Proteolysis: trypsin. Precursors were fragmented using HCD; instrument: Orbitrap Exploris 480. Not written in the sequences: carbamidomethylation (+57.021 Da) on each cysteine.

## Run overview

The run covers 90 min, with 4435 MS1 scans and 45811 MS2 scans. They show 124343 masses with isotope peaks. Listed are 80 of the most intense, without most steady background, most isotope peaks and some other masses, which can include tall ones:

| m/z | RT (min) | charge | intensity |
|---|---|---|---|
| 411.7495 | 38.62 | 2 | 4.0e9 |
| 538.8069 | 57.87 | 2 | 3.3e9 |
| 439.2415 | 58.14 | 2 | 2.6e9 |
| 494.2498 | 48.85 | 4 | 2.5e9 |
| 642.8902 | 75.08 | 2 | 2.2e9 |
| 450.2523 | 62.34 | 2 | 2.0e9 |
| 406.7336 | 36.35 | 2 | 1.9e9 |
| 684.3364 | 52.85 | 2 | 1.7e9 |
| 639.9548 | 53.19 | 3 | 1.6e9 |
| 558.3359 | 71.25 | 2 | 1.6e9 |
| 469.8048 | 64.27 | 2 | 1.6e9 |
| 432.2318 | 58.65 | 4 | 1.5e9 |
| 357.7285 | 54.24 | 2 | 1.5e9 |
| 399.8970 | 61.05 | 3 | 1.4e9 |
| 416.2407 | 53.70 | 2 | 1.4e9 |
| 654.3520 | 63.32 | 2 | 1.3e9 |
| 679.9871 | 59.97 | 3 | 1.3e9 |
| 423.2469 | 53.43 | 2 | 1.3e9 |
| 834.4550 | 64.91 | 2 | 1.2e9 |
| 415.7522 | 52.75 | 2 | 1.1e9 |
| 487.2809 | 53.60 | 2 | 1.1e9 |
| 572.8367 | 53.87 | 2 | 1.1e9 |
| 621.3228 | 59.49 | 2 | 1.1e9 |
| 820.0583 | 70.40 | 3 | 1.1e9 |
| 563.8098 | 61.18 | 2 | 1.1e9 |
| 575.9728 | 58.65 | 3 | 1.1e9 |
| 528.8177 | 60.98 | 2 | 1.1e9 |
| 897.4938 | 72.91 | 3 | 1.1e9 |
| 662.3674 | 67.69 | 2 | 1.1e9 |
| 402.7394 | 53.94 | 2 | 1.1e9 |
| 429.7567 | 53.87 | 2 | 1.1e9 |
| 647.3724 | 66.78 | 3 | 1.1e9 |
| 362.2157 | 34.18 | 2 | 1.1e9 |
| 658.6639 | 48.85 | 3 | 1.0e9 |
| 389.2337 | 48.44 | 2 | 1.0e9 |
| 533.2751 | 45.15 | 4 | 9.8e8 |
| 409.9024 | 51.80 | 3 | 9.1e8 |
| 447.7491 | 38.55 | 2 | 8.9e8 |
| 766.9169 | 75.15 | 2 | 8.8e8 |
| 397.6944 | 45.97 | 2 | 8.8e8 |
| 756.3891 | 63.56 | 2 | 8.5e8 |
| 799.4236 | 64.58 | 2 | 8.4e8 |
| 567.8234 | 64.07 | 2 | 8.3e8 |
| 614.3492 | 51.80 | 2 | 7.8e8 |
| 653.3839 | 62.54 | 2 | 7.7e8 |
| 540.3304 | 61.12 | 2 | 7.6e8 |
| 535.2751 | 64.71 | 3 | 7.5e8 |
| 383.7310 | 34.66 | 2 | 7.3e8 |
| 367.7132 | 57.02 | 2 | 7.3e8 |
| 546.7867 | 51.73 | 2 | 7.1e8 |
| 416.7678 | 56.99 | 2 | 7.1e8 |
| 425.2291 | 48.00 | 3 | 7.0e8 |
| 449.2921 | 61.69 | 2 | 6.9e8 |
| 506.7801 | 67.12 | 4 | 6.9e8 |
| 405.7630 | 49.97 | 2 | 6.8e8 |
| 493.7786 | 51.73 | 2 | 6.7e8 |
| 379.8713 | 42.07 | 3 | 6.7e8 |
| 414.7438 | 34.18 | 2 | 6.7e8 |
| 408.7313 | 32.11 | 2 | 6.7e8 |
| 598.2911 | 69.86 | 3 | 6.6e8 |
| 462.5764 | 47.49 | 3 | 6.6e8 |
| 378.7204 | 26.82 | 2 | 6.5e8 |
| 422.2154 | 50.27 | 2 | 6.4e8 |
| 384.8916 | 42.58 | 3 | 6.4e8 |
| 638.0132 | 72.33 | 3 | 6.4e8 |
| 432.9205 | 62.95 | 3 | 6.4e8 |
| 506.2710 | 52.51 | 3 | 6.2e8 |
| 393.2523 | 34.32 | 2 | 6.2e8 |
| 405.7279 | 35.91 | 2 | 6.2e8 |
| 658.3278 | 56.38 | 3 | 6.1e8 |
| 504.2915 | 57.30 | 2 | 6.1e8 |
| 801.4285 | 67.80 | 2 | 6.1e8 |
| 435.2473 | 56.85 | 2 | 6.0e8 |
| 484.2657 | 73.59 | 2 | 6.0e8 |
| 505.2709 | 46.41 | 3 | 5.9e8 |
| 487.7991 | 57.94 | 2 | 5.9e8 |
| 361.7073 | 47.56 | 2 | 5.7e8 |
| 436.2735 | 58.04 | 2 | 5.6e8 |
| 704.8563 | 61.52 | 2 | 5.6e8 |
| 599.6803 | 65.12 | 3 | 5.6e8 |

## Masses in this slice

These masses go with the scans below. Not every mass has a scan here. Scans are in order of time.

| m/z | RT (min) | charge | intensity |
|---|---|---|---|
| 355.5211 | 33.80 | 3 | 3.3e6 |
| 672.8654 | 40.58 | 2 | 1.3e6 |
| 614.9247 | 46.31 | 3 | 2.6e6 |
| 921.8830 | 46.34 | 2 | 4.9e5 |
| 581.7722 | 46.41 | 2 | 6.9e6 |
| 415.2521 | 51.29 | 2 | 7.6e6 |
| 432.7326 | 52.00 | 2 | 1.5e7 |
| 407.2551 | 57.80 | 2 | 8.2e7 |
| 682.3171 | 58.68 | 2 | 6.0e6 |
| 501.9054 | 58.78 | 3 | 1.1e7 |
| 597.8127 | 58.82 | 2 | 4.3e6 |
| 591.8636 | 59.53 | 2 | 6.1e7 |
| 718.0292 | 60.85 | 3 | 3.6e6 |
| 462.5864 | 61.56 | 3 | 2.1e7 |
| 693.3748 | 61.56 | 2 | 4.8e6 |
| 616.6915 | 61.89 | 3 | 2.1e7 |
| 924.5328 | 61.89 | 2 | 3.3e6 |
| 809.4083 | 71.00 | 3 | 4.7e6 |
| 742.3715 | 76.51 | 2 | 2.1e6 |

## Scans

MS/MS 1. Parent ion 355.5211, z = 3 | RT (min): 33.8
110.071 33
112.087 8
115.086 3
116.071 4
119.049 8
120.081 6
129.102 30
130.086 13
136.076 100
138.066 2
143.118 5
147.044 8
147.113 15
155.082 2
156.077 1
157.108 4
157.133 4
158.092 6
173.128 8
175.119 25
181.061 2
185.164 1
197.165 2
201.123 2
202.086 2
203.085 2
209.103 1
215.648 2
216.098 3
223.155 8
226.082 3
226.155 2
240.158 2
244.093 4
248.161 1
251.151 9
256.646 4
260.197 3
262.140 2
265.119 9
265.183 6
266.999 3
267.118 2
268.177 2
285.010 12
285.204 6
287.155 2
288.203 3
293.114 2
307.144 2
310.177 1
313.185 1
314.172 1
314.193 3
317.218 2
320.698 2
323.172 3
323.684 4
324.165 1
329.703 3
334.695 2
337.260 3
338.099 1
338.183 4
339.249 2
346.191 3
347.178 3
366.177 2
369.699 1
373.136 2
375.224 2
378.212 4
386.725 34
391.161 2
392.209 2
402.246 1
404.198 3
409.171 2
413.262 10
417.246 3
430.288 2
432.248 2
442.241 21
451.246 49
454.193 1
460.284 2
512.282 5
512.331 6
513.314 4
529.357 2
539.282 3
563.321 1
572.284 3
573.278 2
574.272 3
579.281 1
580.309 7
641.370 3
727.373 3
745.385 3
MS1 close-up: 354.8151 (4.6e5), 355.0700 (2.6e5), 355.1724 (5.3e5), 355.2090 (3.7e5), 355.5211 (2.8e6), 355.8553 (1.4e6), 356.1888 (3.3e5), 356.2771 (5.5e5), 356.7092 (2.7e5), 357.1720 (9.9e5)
Proposed peptide: YENEVVRR (firm)
Marked peaks: 175.119 is y1, 430.288 is y3, 215.648 is y3²⁺, 529.357 is y4, 265.183 is y4²⁺, 329.703 is y5²⁺, 386.725 is y6²⁺, 451.246 is y7²⁺, 293.114 is b2, 157.108 is y1-H2O, 158.092 is y1-NH3, 314.193 is y2-NH3, 413.262 is y3-NH3, 512.331 is y4-NH3, 641.370 is y5-NH3, 320.698 is y5-H2O²⁺, 378.212 is y6-NH3²⁺, 442.241 is y7-H2O²⁺, 265.119 is a2, 216.098 is int EN-CO, 226.082 is int EN-H2O, 244.093 is int EN, 373.136 is int ENE, 112.087 is R-NH3 immonium, 136.076 is Y immonium

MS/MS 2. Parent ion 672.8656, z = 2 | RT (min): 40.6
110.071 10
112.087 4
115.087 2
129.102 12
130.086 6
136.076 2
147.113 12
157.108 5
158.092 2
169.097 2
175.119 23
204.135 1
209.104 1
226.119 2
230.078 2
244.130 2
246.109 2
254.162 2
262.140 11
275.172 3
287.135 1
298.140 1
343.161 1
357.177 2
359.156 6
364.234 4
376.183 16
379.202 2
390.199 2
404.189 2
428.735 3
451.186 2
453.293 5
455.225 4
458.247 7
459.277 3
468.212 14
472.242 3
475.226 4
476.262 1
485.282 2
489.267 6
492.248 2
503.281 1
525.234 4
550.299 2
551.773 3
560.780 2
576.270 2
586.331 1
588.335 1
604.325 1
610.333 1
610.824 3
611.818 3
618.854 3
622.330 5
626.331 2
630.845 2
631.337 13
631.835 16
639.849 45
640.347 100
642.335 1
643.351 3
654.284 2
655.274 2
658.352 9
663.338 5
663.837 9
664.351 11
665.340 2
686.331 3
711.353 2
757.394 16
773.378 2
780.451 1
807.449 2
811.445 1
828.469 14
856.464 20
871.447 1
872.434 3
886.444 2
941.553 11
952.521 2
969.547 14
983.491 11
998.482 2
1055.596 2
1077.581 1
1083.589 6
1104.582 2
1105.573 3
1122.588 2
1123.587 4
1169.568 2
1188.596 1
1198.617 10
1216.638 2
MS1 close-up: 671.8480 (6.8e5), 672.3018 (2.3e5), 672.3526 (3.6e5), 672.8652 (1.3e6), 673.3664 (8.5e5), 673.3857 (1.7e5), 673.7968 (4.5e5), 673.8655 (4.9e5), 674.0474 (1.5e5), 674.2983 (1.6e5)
Proposed peptide: RTLNTGNVINDK (firm)
Marked peaks: 147.113 is y1, 262.140 is y2, 376.183 is y3, 489.267 is y4, 588.335 is y5, 485.282 is b4, 586.331 is b5, 643.351 is b6, 757.394 is b7, 379.202 is b7²⁺, 856.464 is b8, 428.735 is b8²⁺, 969.547 is b9, 1083.589 is b10, 1198.617 is b11, 129.102 is y1-H2O, 130.086 is y1-NH3, 244.130 is y2-H2O, 359.156 is y3-NH3, 472.242 is y4-NH3, 626.331 is b6-NH3, 952.521 is b9-NH3, 828.469 is a8, 941.553 is a9, 1055.596 is a10, 664.351 is prec-NH3²⁺, 343.161 is int IND, 112.087 is R-NH3 immonium

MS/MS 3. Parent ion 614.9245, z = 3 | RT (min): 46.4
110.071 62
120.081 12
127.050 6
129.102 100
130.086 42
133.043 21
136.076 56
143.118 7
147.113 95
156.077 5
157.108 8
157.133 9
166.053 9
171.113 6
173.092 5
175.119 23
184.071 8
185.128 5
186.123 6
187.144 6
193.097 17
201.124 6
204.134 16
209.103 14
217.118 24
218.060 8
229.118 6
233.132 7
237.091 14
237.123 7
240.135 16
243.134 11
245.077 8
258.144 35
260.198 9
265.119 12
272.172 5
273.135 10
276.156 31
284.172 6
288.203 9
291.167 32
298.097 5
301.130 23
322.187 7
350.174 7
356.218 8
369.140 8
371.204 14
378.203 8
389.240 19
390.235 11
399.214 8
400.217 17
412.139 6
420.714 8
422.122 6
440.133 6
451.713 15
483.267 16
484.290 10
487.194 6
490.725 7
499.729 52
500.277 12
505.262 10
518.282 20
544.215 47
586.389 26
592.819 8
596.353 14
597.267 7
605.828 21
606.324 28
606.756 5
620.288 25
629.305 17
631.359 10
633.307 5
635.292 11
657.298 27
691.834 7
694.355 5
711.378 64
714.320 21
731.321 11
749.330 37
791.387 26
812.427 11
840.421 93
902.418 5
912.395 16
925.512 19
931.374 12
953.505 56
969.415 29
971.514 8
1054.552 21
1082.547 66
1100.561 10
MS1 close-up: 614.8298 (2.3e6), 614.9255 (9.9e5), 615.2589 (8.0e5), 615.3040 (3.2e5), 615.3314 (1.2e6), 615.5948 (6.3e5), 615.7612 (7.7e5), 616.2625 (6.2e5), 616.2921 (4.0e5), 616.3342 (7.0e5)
Proposed peptide: HYGEGIGCGYEDDVSGK (firm)
Marked peaks: 147.113 is y1, 204.134 is y2, 291.167 is y3, 390.235 is y4, 505.262 is y5, 620.288 is y6, 749.330 is y7, 912.395 is y8, 969.415 is y9, 301.130 is b2, 487.194 is b4, 544.215 is b5, 657.298 is b6, 714.320 is b7, 931.374 is b9, 129.102 is y1-H2O, 130.086 is y1-NH3, 186.123 is y2-H2O, 731.321 is y7-H2O, 273.135 is a2, 629.305 is a6, 110.071 is H immonium, 133.043 is C(cam) immonium, 136.076 is Y immonium
Likely interfering peptide: RTPQLDELEK, charge 2, m/z 614.83; its peaks: 276.156 is y2, 389.240 is y3, 483.267 is b4, 518.282 is y4, 596.353 is b5, 633.307 is y5, 711.378 is b6, 840.421 is b7, 953.505 is b8, 1082.547 is b9

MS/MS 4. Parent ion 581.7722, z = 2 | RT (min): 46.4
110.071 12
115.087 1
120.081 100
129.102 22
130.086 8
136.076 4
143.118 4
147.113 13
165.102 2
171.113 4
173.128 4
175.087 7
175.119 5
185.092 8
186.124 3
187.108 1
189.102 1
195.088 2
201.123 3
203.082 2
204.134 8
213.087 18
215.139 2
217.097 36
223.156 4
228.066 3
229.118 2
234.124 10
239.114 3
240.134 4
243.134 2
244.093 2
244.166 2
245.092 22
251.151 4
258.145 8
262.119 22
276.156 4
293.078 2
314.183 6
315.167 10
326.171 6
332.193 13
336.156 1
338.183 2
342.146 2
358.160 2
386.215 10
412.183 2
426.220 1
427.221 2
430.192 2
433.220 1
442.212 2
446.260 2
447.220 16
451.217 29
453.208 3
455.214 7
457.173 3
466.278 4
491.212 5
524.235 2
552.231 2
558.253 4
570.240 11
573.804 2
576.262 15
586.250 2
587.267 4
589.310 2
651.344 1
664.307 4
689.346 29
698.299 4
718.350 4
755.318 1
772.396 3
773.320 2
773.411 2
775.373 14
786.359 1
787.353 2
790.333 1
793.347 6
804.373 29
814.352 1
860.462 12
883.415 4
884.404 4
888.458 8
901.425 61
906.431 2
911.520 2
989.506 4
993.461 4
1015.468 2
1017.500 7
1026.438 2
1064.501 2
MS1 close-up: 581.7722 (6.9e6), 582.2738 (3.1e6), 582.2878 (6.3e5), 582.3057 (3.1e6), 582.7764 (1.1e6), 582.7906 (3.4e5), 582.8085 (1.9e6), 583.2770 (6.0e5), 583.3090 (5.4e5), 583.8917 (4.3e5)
Proposed peptide: FNPDLEDQGK (firm)
Marked peaks: 147.113 is y1, 204.134 is y2, 332.193 is y3, 447.220 is y4, 576.262 is y5, 689.346 is y6, 804.373 is y7, 901.425 is y8, 451.217 is y8²⁺, 1015.468 is y9, 262.119 is b2, 129.102 is y1-H2O, 130.086 is y1-NH3, 186.124 is y2-H2O, 187.108 is y2-NH3, 314.183 is y3-H2O, 315.167 is y3-NH3, 430.192 is y4-NH3, 558.253 is y5-H2O, 786.359 is y7-H2O, 787.353 is y7-NH3, 883.415 is y8-H2O, 884.404 is y8-NH3, 442.212 is y8-H2O²⁺, 245.092 is b2-NH3, 342.146 is b3-NH3, 457.173 is b4-NH3, 234.124 is a2, 185.092 is int PD-CO, 201.123 is int DL-CO, 213.087 is int PD, 215.139 is int LE-CO, 229.118 is int DL, 243.134 is int LE, 244.093 is int DQ, 326.171 is int PDL, 358.160 is int DLE, 455.214 is int PDLE, 570.240 is int PDLED, 698.299 is int PDLEDQ, 120.081 is F immonium

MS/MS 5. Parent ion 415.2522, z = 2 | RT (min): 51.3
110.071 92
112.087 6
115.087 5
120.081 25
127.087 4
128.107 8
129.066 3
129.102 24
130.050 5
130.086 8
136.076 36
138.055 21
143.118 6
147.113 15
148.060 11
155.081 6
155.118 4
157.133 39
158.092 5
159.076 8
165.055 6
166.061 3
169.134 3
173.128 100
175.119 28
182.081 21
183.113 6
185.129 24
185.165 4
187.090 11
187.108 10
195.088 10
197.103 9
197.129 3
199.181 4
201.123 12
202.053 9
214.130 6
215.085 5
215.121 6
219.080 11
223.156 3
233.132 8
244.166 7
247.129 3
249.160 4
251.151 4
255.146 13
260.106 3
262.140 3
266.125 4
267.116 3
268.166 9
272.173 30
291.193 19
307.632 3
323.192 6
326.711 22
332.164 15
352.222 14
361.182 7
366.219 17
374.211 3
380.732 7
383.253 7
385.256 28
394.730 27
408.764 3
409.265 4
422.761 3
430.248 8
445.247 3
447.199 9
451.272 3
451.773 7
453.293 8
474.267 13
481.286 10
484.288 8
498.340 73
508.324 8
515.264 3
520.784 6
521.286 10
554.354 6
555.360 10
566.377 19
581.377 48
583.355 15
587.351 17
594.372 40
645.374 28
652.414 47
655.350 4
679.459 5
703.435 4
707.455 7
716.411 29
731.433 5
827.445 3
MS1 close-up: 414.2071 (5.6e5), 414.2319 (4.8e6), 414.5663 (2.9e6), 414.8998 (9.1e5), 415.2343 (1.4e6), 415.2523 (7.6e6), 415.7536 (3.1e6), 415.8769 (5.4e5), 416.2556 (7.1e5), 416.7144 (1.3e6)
Proposed peptide: IAM[+15.9949]IIPR (firm)
Marked peaks: 175.119 is y1, 272.173 is y2, 385.256 is y3, 498.340 is y4, 645.374 is y5, 323.192 is y5²⁺, 716.411 is y6, 185.129 is b2, 332.164 is b3, 445.247 is b4, 158.092 is y1-NH3, 255.146 is y2-NH3, 581.377 is y5-CH4SO, 291.193 is y5-CH4SO²⁺, 652.414 is y6-CH4SO, 268.166 is b3-CH4SO, 157.133 is a2, 383.253 is prec-CH4SO²⁺, 374.211 is int M[+15.9949]II, 112.087 is R-NH3 immonium

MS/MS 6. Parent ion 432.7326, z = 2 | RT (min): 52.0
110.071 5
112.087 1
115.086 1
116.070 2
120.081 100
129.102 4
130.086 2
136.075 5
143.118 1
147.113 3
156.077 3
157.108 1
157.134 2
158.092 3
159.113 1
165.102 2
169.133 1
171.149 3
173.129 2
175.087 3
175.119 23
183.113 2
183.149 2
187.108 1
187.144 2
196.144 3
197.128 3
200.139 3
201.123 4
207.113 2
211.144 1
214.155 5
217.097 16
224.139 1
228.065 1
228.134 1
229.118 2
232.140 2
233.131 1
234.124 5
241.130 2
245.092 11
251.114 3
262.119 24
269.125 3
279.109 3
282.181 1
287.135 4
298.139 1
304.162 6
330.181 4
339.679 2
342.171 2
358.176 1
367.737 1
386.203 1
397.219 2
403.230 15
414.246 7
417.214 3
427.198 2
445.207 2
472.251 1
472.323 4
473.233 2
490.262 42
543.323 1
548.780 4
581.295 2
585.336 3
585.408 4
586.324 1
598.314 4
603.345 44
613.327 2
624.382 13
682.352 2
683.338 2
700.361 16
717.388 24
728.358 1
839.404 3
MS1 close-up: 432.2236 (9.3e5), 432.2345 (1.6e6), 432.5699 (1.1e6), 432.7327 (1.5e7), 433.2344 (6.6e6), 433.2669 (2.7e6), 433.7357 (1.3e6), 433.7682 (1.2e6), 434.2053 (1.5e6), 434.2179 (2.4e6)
Proposed peptide: FNLSVER (firm)
Marked peaks: 175.119 is y1, 304.162 is y2, 403.230 is y3, 490.262 is y4, 603.345 is y5, 717.388 is y6, 262.119 is b2, 157.108 is y1-H2O, 158.092 is y1-NH3, 287.135 is y2-NH3, 386.203 is y3-NH3, 472.251 is y4-H2O, 473.233 is y4-NH3, 585.336 is y5-H2O, 586.324 is y5-NH3, 700.361 is y6-NH3, 245.092 is b2-NH3, 358.176 is b3-NH3, 445.207 is b4-NH3, 234.124 is a2, 159.113 is int SV-CO, 173.129 is int LS-CO, 183.113 is int LS-H2O, 187.108 is int SV, 200.139 is int NL-CO, 201.123 is int LS, 228.134 is int NL, 229.118 is int VE, 112.087 is R-NH3 immonium, 120.081 is F immonium

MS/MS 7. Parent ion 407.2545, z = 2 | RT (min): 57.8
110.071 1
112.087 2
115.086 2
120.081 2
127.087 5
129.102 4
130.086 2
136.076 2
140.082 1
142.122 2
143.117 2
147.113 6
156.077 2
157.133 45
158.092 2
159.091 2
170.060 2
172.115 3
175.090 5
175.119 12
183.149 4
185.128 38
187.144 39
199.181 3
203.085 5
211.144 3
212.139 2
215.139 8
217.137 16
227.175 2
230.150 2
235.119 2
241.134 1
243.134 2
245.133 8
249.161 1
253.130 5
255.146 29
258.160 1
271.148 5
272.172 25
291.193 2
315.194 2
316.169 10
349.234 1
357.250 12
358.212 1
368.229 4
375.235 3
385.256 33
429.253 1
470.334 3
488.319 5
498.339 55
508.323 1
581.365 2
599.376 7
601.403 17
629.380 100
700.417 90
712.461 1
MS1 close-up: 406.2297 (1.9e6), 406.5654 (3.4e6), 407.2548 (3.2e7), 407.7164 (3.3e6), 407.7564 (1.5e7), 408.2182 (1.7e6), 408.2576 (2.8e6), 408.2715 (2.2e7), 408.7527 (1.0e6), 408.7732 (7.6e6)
Against scan 5, this peptide measures about 16.00 Da lighter. The peaks in common include that scan's b2, y1, y2, y3 and y4. Shifted by that mass, divided by the ion's charge: that scan's b3 to 316.169, b4 to 429.253, y5 to 629.380, y5²⁺ to 315.194, y6 to 700.417.
Proposed peptide: IAMIIPR (firm)
Marked peaks: 175.119 is y1, 272.172 is y2, 385.256 is y3, 498.339 is y4, 629.380 is y5, 315.194 is y5²⁺, 700.417 is y6, 185.128 is b2, 316.169 is b3, 429.253 is b4, 158.092 is y1-NH3, 255.146 is y2-NH3, 368.229 is y3-NH3, 157.133 is a2, 175.090 is int AM-CO, 183.149 is int IP-CO, 199.181 is int II-CO, 203.085 is int AM, 211.144 is int IP, 217.137 is int MI-CO, 227.175 is int II, 245.133 is int MI, 112.087 is R-NH3 immonium

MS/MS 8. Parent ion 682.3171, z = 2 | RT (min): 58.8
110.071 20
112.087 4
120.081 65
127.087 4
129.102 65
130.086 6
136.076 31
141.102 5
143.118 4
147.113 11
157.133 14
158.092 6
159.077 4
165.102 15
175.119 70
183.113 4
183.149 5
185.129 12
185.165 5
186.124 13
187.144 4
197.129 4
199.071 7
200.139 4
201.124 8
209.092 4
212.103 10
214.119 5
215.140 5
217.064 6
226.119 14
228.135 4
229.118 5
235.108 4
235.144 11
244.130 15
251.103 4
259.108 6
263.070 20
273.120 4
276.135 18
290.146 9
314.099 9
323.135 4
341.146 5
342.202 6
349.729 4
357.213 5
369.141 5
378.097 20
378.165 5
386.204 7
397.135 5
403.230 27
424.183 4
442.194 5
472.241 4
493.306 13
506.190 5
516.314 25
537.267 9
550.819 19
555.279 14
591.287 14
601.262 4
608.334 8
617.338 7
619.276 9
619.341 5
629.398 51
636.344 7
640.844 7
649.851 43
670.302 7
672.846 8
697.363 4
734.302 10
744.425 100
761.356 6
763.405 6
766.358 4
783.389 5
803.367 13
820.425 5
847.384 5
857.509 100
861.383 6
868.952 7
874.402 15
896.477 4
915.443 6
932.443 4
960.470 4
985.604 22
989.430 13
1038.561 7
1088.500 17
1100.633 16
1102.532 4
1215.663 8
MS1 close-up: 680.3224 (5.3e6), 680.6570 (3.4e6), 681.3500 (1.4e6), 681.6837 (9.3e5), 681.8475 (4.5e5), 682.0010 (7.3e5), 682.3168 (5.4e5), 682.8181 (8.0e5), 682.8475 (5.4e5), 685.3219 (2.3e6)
Proposed peptide: FQVDAPDWTER (good)
Marked peaks: 175.119 is y1, 591.287 is y4, 803.367 is y6, 874.402 is y7, 989.430 is y8, 1088.500 is y9, 276.135 is b2, 158.092 is y1-NH3, 259.108 is b2-NH3, 112.087 is R-NH3 immonium, 120.081 is F immonium
Likely interfering peptide: M[+15.9949]DDKLDLILDR, charge 2, m/z 681.85; its peaks: 263.070 is b2, 290.146 is y2, 378.097 is b3, 403.230 is y3, 506.190 is b4, 516.314 is y4, 619.276 is b5, 629.398 is y5, 734.302 is b6, 744.425 is y6, 847.384 is b7, 857.509 is y7, 960.470 is b8, 985.604 is y8, 1100.633 is y9, 1215.663 is y10

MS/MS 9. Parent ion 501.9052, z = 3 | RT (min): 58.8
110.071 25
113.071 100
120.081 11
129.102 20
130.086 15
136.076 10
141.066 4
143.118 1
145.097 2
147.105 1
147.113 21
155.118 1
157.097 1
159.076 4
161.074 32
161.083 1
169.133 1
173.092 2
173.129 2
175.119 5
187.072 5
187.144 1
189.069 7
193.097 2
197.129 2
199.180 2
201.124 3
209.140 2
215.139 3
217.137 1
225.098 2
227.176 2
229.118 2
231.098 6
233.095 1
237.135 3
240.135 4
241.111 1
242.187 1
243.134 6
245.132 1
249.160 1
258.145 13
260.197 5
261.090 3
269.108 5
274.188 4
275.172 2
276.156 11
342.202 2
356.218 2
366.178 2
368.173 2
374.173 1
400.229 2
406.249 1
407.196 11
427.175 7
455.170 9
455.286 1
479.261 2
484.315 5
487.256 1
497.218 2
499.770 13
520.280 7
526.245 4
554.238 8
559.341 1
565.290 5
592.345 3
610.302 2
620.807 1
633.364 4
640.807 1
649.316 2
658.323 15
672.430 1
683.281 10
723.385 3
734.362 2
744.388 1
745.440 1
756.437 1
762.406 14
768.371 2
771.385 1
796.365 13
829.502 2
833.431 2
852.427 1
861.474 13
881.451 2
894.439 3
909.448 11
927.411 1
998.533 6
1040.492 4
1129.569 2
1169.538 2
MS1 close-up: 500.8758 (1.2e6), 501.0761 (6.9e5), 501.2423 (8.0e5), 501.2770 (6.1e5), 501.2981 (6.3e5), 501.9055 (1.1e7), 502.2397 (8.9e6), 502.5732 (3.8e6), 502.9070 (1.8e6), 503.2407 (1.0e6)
Proposed peptide: GMGEMHVEILMEK (firm)
Marked peaks: 147.113 is y1, 276.156 is y2, 407.196 is y3, 520.280 is y4, 633.364 is y5, 762.406 is y6, 861.474 is y7, 998.533 is y8, 499.770 is y8²⁺, 1129.569 is y9, 565.290 is y9²⁺, 658.323 is y11²⁺, 189.069 is b2, 129.102 is y1-H2O, 130.086 is y1-NH3, 258.145 is y2-H2O, 620.807 is y10-H2O²⁺, 649.316 is y11-H2O²⁺, 161.074 is a2, 342.202 is int VEI, 356.218 is int EIL, 366.178 is int HVE, 368.173 is int MHV, 374.173 is int LME, 455.170 is int GEMH, 455.286 is int VEIL, 479.261 is int HVEI, 487.256 is int EILM, 497.218 is int EMHV, 110.071 is H immonium

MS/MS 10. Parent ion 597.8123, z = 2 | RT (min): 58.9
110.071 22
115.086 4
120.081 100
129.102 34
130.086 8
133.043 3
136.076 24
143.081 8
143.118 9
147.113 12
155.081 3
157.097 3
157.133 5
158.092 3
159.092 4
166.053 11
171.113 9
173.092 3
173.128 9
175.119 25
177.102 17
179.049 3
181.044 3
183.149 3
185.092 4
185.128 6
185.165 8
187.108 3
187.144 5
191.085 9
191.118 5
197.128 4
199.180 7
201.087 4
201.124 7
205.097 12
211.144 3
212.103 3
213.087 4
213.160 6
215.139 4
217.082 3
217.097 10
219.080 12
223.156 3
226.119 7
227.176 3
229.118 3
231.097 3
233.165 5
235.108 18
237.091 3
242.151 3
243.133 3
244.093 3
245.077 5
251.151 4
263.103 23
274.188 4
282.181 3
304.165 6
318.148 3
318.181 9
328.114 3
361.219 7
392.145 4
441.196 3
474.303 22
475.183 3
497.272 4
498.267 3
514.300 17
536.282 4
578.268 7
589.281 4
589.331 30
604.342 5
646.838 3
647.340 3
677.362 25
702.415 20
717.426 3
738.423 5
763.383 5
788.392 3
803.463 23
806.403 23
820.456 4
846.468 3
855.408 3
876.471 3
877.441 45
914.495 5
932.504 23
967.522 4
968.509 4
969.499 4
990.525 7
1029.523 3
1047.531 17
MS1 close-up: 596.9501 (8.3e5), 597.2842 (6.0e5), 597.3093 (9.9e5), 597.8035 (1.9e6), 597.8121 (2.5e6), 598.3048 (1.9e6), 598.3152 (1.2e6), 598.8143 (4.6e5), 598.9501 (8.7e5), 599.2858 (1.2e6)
Proposed peptide: GFIAEYPIER (firm)
Marked peaks: 175.119 is y1, 304.165 is y2, 514.300 is y4, 677.362 is y5, 806.403 is y6, 877.441 is y7, 990.525 is y8, 205.097 is b2, 318.181 is b3, 158.092 is y1-NH3, 497.272 is y4-NH3, 788.392 is y6-H2O, 177.102 is a2, 120.081 is F immonium, 136.076 is Y immonium

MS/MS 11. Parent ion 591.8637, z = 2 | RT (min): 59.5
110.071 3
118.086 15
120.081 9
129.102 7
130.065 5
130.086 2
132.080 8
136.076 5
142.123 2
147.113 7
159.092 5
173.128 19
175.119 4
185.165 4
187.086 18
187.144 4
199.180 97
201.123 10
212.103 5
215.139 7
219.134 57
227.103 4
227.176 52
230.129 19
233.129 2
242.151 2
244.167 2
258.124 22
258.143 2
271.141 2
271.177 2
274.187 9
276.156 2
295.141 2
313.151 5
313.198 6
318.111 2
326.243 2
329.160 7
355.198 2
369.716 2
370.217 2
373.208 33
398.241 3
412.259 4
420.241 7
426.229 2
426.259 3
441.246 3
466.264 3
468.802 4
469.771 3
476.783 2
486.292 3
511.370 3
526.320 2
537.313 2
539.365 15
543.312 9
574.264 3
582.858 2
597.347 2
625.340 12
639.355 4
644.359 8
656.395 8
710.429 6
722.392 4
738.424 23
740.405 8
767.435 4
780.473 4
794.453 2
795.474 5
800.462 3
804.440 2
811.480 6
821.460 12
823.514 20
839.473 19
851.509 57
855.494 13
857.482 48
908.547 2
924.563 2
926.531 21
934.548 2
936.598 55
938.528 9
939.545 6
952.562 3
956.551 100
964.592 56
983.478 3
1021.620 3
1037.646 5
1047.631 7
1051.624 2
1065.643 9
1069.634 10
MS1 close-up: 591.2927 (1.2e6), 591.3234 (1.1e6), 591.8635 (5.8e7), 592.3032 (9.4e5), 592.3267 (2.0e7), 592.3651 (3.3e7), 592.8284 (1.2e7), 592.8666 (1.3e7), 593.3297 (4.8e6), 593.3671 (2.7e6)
Proposed peptide: LLVGRPGSALTV (firm)
Marked peaks: 118.086 is y1, 219.134 is y2, 644.359 is y7, 800.462 is y8, 857.482 is y9, 956.551 is y10, 1069.634 is y11, 227.176 is b2, 326.243 is b3, 539.365 is b5, 780.473 is b8, 851.509 is b9, 426.259 is b9²⁺, 964.592 is b10, 1065.643 is b11, 201.123 is y2-H2O, 839.473 is y9-H2O, 420.241 is y9-H2O²⁺, 469.771 is y10-H2O²⁺, 1051.624 is y11-H2O, 526.320 is y11-H2O²⁺, 1047.631 is b11-H2O, 199.180 is a2, 511.370 is a5, 823.514 is a9, 936.598 is a10, 1037.646 is a11, 582.858 is prec-H2O²⁺, 187.144 is int LT-CO, 215.139 is int LT, 313.151 is int PGSA, 313.198 is int VGR, 373.208 is int SALT

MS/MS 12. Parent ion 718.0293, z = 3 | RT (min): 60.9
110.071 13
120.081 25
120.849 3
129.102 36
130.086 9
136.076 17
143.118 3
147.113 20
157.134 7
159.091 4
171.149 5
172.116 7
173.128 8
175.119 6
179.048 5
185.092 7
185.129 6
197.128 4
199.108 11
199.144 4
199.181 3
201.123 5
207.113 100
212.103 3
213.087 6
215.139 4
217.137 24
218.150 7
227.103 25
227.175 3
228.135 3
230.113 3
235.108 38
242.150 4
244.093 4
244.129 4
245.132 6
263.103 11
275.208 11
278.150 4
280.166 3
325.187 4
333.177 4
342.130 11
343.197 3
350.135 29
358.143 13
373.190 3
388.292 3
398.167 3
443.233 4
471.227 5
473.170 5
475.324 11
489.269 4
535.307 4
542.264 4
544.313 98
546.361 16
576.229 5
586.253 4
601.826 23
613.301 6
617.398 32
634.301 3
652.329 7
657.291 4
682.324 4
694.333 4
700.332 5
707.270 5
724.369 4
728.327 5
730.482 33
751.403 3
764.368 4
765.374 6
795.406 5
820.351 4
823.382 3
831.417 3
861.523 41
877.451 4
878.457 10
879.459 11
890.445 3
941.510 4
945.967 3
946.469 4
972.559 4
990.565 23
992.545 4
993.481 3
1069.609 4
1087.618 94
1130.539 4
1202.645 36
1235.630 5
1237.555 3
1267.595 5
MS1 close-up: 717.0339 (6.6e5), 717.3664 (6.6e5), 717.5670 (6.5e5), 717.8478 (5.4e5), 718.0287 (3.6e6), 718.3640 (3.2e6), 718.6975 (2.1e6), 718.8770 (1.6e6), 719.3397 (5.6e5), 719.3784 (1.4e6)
Proposed peptide: MLQTQGLLHDTYVYGVDAK (good)
Marked peaks: 147.113 is y1, 218.150 is y2, 333.177 is y3, 489.269 is y5, 652.329 is y6, 751.403 is y7, 1130.539 is y10, 1267.595 is y11, 634.301 is y11²⁺, 890.445 is y16²⁺, 245.132 is b2, 373.190 is b3, 129.102 is y1-H2O, 130.086 is y1-NH3, 201.123 is y2-NH3, 682.324 is y12-NH3²⁺, 831.417 is y15-NH3²⁺, 945.967 is y17-NH3²⁺, 217.137 is a2, 110.071 is H immonium, 136.076 is Y immonium, 946.469 is y17-NH3²⁺+i

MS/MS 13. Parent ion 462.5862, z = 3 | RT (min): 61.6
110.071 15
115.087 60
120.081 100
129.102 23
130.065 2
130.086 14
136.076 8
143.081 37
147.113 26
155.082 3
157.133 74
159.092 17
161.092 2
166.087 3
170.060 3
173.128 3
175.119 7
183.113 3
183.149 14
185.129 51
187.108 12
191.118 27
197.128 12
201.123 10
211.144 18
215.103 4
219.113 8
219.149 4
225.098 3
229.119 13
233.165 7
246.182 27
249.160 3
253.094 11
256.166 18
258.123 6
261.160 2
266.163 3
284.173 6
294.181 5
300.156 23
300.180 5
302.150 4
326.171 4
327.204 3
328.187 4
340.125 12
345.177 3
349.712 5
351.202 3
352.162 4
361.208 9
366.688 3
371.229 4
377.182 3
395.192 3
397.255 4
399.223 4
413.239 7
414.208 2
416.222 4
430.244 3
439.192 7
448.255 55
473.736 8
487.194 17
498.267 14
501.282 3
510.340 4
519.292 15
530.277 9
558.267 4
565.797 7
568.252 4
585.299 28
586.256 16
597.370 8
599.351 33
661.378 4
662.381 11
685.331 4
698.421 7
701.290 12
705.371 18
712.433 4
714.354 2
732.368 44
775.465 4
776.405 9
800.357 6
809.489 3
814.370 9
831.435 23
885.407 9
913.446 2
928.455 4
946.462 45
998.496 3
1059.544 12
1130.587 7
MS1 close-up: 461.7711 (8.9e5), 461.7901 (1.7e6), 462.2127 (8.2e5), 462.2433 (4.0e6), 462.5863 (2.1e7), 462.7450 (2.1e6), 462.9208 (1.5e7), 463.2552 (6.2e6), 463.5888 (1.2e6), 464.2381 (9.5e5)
Proposed peptide: AALALDVFSHDVK (firm)
Marked peaks: 147.113 is y1, 246.182 is y2, 361.208 is y3, 498.267 is y4, 585.299 is y5, 732.368 is y6, 366.688 is y6²⁺, 831.435 is y7, 416.222 is y7²⁺, 946.462 is y8, 473.736 is y8²⁺, 1059.544 is y9, 530.277 is y9²⁺, 1130.587 is y10, 565.797 is y10²⁺, 143.081 is b2, 256.166 is b3, 327.204 is b4, 129.102 is y1-H2O, 130.086 is y1-NH3, 714.354 is y6-H2O, 928.455 is y8-H2O, 115.087 is a2, 157.133 is int AL-CO, 185.129 is int AL, 187.108 is int DV-CO, 201.123 is int LD-CO, 215.103 is int DV, 225.098 is int SH, 229.119 is int LD, 253.094 is int HD, 300.156 is int ALD, 328.187 is int LDV, 340.125 is int SHD, 352.162 is int HDV, 399.223 is int ALDV, 413.239 is int LALD, 439.192 is int SHDV, 487.194 is int FSHD, 110.071 is H immonium, 120.081 is F immonium

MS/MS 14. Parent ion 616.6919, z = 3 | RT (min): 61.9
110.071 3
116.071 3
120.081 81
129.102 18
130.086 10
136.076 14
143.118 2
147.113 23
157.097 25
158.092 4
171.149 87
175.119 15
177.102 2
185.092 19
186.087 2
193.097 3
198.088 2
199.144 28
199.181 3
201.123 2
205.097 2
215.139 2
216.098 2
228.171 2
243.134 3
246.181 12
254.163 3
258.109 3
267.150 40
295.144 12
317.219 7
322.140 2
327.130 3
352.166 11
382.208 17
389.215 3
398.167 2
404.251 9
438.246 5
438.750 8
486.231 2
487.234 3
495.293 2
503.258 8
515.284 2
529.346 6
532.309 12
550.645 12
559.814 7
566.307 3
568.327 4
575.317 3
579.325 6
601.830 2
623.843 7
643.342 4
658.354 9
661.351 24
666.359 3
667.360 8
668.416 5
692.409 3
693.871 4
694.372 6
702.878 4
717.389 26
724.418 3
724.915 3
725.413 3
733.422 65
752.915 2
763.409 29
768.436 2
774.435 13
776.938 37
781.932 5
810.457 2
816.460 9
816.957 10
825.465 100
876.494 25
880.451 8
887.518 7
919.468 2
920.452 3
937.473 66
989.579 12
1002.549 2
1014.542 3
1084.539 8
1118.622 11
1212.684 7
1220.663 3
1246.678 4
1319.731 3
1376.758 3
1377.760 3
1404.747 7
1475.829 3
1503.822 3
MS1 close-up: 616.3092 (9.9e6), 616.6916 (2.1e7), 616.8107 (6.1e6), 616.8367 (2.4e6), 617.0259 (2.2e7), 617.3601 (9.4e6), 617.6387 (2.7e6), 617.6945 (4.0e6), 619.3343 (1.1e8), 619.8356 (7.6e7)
Proposed peptide: VVPSPRPLDIIEQSAVK (firm)
Marked peaks: 147.113 is y1, 246.181 is y2, 317.219 is y3, 404.251 is y4, 532.309 is y5, 661.351 is y6, 774.435 is y7, 887.518 is y8, 1002.549 is y9, 1212.684 is y11, 776.938 is y14²⁺, 825.465 is y15²⁺, 550.645 is y15³⁺, 199.144 is b2, 129.102 is y1-H2O, 130.086 is y1-NH3, 228.171 is y2-H2O, 515.284 is y5-NH3, 643.342 is y6-H2O, 724.418 is y13-H2O²⁺, 724.915 is y13-NH3²⁺, 816.460 is y15-H2O²⁺, 816.957 is y15-NH3²⁺, 171.149 is a2, 157.097 is int PS-CO, 185.092 is int PS, 198.088 is int QS-H2O, 215.139 is int IE-CO, 216.098 is int QS, 243.134 is int IE, 254.163 is int PR, 258.109 is int EQ, 438.246 is int PSPR, 579.325 is int PRPLD, 692.409 is int PRPLDI, 725.413 is y13-NH3²⁺+i
Likely interfering peptide: FFGYTINVDR, charge 2, m/z 616.31; its peaks: 175.119 is y1, 295.144 is b2, 352.166 is b3, 389.215 is y3, 503.258 is y4, 717.389 is y6, 880.451 is y7, 937.473 is y8, 1084.539 is y9

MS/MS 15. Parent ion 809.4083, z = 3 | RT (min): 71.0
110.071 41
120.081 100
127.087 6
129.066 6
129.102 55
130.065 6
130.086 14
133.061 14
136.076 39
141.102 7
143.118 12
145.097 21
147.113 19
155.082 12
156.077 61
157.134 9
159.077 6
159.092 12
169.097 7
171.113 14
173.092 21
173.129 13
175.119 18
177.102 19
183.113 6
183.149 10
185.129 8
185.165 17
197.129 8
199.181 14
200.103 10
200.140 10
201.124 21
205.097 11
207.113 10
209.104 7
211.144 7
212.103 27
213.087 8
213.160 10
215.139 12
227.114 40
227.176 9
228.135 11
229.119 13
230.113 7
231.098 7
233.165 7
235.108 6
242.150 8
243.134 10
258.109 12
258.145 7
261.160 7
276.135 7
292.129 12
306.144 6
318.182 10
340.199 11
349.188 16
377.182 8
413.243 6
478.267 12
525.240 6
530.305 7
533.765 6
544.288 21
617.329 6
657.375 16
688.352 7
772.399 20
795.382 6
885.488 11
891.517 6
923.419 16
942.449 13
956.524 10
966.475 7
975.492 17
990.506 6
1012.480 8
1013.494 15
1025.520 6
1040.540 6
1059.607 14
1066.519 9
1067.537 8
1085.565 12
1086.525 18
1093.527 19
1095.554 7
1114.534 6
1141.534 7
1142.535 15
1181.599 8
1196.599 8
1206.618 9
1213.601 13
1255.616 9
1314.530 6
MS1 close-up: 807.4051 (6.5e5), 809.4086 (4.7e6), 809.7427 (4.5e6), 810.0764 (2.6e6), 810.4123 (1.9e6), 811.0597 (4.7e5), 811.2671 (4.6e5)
Proposed peptide: ATGFAQLSSHNVQEALDLGFIAH (firm)
Marked peaks: 156.077 is y1, 227.114 is y2, 340.199 is y3, 544.288 is y5, 657.375 is y6, 772.399 is y7, 885.488 is y8, 956.524 is y9, 1085.565 is y10, 1025.520 is y19²⁺, 173.092 is b2, 230.113 is b3, 377.182 is b4, 1114.534 is b11, 1213.601 is b12, 209.104 is y2-H2O, 1196.599 is y11-NH3, 155.082 is b2-H2O, 212.103 is b3-H2O, 145.097 is a2, 349.188 is a4, 276.135 is int GFA, 306.144 is int TGF, 318.182 is int LGF, 413.243 is int ALDL, 110.071 is H immonium, 120.081 is F immonium

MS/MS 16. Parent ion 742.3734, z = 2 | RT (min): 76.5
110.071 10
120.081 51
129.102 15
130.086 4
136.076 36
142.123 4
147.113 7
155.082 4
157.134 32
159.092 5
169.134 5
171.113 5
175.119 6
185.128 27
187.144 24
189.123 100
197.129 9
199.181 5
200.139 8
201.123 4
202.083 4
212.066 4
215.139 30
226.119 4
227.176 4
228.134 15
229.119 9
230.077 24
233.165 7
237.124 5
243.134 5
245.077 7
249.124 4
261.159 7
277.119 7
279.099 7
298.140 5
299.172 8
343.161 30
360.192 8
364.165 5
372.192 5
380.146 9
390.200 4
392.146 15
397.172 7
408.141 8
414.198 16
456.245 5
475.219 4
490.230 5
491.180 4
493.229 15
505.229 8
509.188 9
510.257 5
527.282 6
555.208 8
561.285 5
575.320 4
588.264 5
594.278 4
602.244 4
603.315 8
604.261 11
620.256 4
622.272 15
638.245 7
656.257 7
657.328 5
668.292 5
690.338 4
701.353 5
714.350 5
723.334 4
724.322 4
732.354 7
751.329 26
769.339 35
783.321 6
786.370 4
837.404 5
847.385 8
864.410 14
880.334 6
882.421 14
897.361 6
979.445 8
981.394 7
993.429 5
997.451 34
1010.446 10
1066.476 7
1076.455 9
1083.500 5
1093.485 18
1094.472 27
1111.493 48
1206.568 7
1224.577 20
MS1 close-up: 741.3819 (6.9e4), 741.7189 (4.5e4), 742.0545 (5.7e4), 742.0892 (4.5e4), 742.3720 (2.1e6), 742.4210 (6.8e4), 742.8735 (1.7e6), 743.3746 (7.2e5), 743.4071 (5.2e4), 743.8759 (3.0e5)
Proposed peptide: LTYDEFLDNLAIG (firm)
Marked peaks: 189.123 is y2, 215.139 is b2, 493.229 is b4, 622.272 is b5, 769.339 is b6, 882.421 is b7, 997.451 is b8, 1111.493 is b9, 1224.577 is b10, 171.113 is y2-H2O, 197.129 is b2-H2O, 360.192 is b3-H2O, 475.219 is b4-H2O, 604.261 is b5-H2O, 751.329 is b6-H2O, 864.410 is b7-H2O, 979.445 is b8-H2O, 1093.485 is b9-H2O, 1094.472 is b9-NH3, 1206.568 is b10-H2O, 187.144 is a2, 594.278 is a5, 1083.500 is a9, 157.134 is int LA-CO, 185.128 is int LA, 200.139 is int NL-CO, 201.123 is int LD-CO, 202.083 is int DN-CO, 228.134 is int NL, 229.119 is int LD, 230.077 is int DN, 233.165 is int FL-CO, 245.077 is int DE, 249.124 is int EF-CO, 261.159 is int FL, 277.119 is int EF, 279.099 is int YD, 299.172 is int NLA, 343.161 is int LDN, 372.192 is int EFL-H2O, 380.146 is int TYD, 390.200 is int EFL, 392.146 is int DEF, 408.141 is int YDE, 414.198 is int DNLA, 456.245 is int LDNL, 490.230 is int FLDN, 505.229 is int DEFL, 509.188 is int TYDE, 555.208 is int YDEF, 120.081 is F immonium, 136.076 is Y immonium

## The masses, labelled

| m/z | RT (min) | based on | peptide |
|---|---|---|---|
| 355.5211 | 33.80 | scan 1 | YENEVVRR |
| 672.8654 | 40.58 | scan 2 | RTLNTGNVINDK |
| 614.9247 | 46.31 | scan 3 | HYGEGIGCGYEDDVSGK |
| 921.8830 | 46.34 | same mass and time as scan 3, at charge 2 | HYGEGIGCGYEDDVSGK |
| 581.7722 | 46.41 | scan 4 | FNPDLEDQGK |
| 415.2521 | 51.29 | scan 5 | IAM[+15.9949]IIPR |
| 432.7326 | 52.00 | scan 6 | FNLSVER |
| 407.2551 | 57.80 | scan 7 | IAMIIPR |
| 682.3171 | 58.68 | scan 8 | FQVDAPDWTER |
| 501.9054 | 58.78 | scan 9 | GMGEMHVEILMEK |
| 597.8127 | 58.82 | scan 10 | GFIAEYPIER |
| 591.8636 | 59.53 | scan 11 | LLVGRPGSALTV |
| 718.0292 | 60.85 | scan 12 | MLQTQGLLHDTYVYGVDAK |
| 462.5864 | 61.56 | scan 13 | AALALDVFSHDVK |
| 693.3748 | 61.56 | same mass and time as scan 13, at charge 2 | AALALDVFSHDVK |
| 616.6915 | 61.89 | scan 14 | VVPSPRPLDIIEQSAVK |
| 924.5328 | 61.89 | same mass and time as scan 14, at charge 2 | VVPSPRPLDIIEQSAVK |
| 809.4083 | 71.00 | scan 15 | ATGFAQLSSHNVQEALDLGFIAH |
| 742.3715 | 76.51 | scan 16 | LTYDEFLDNLAIG |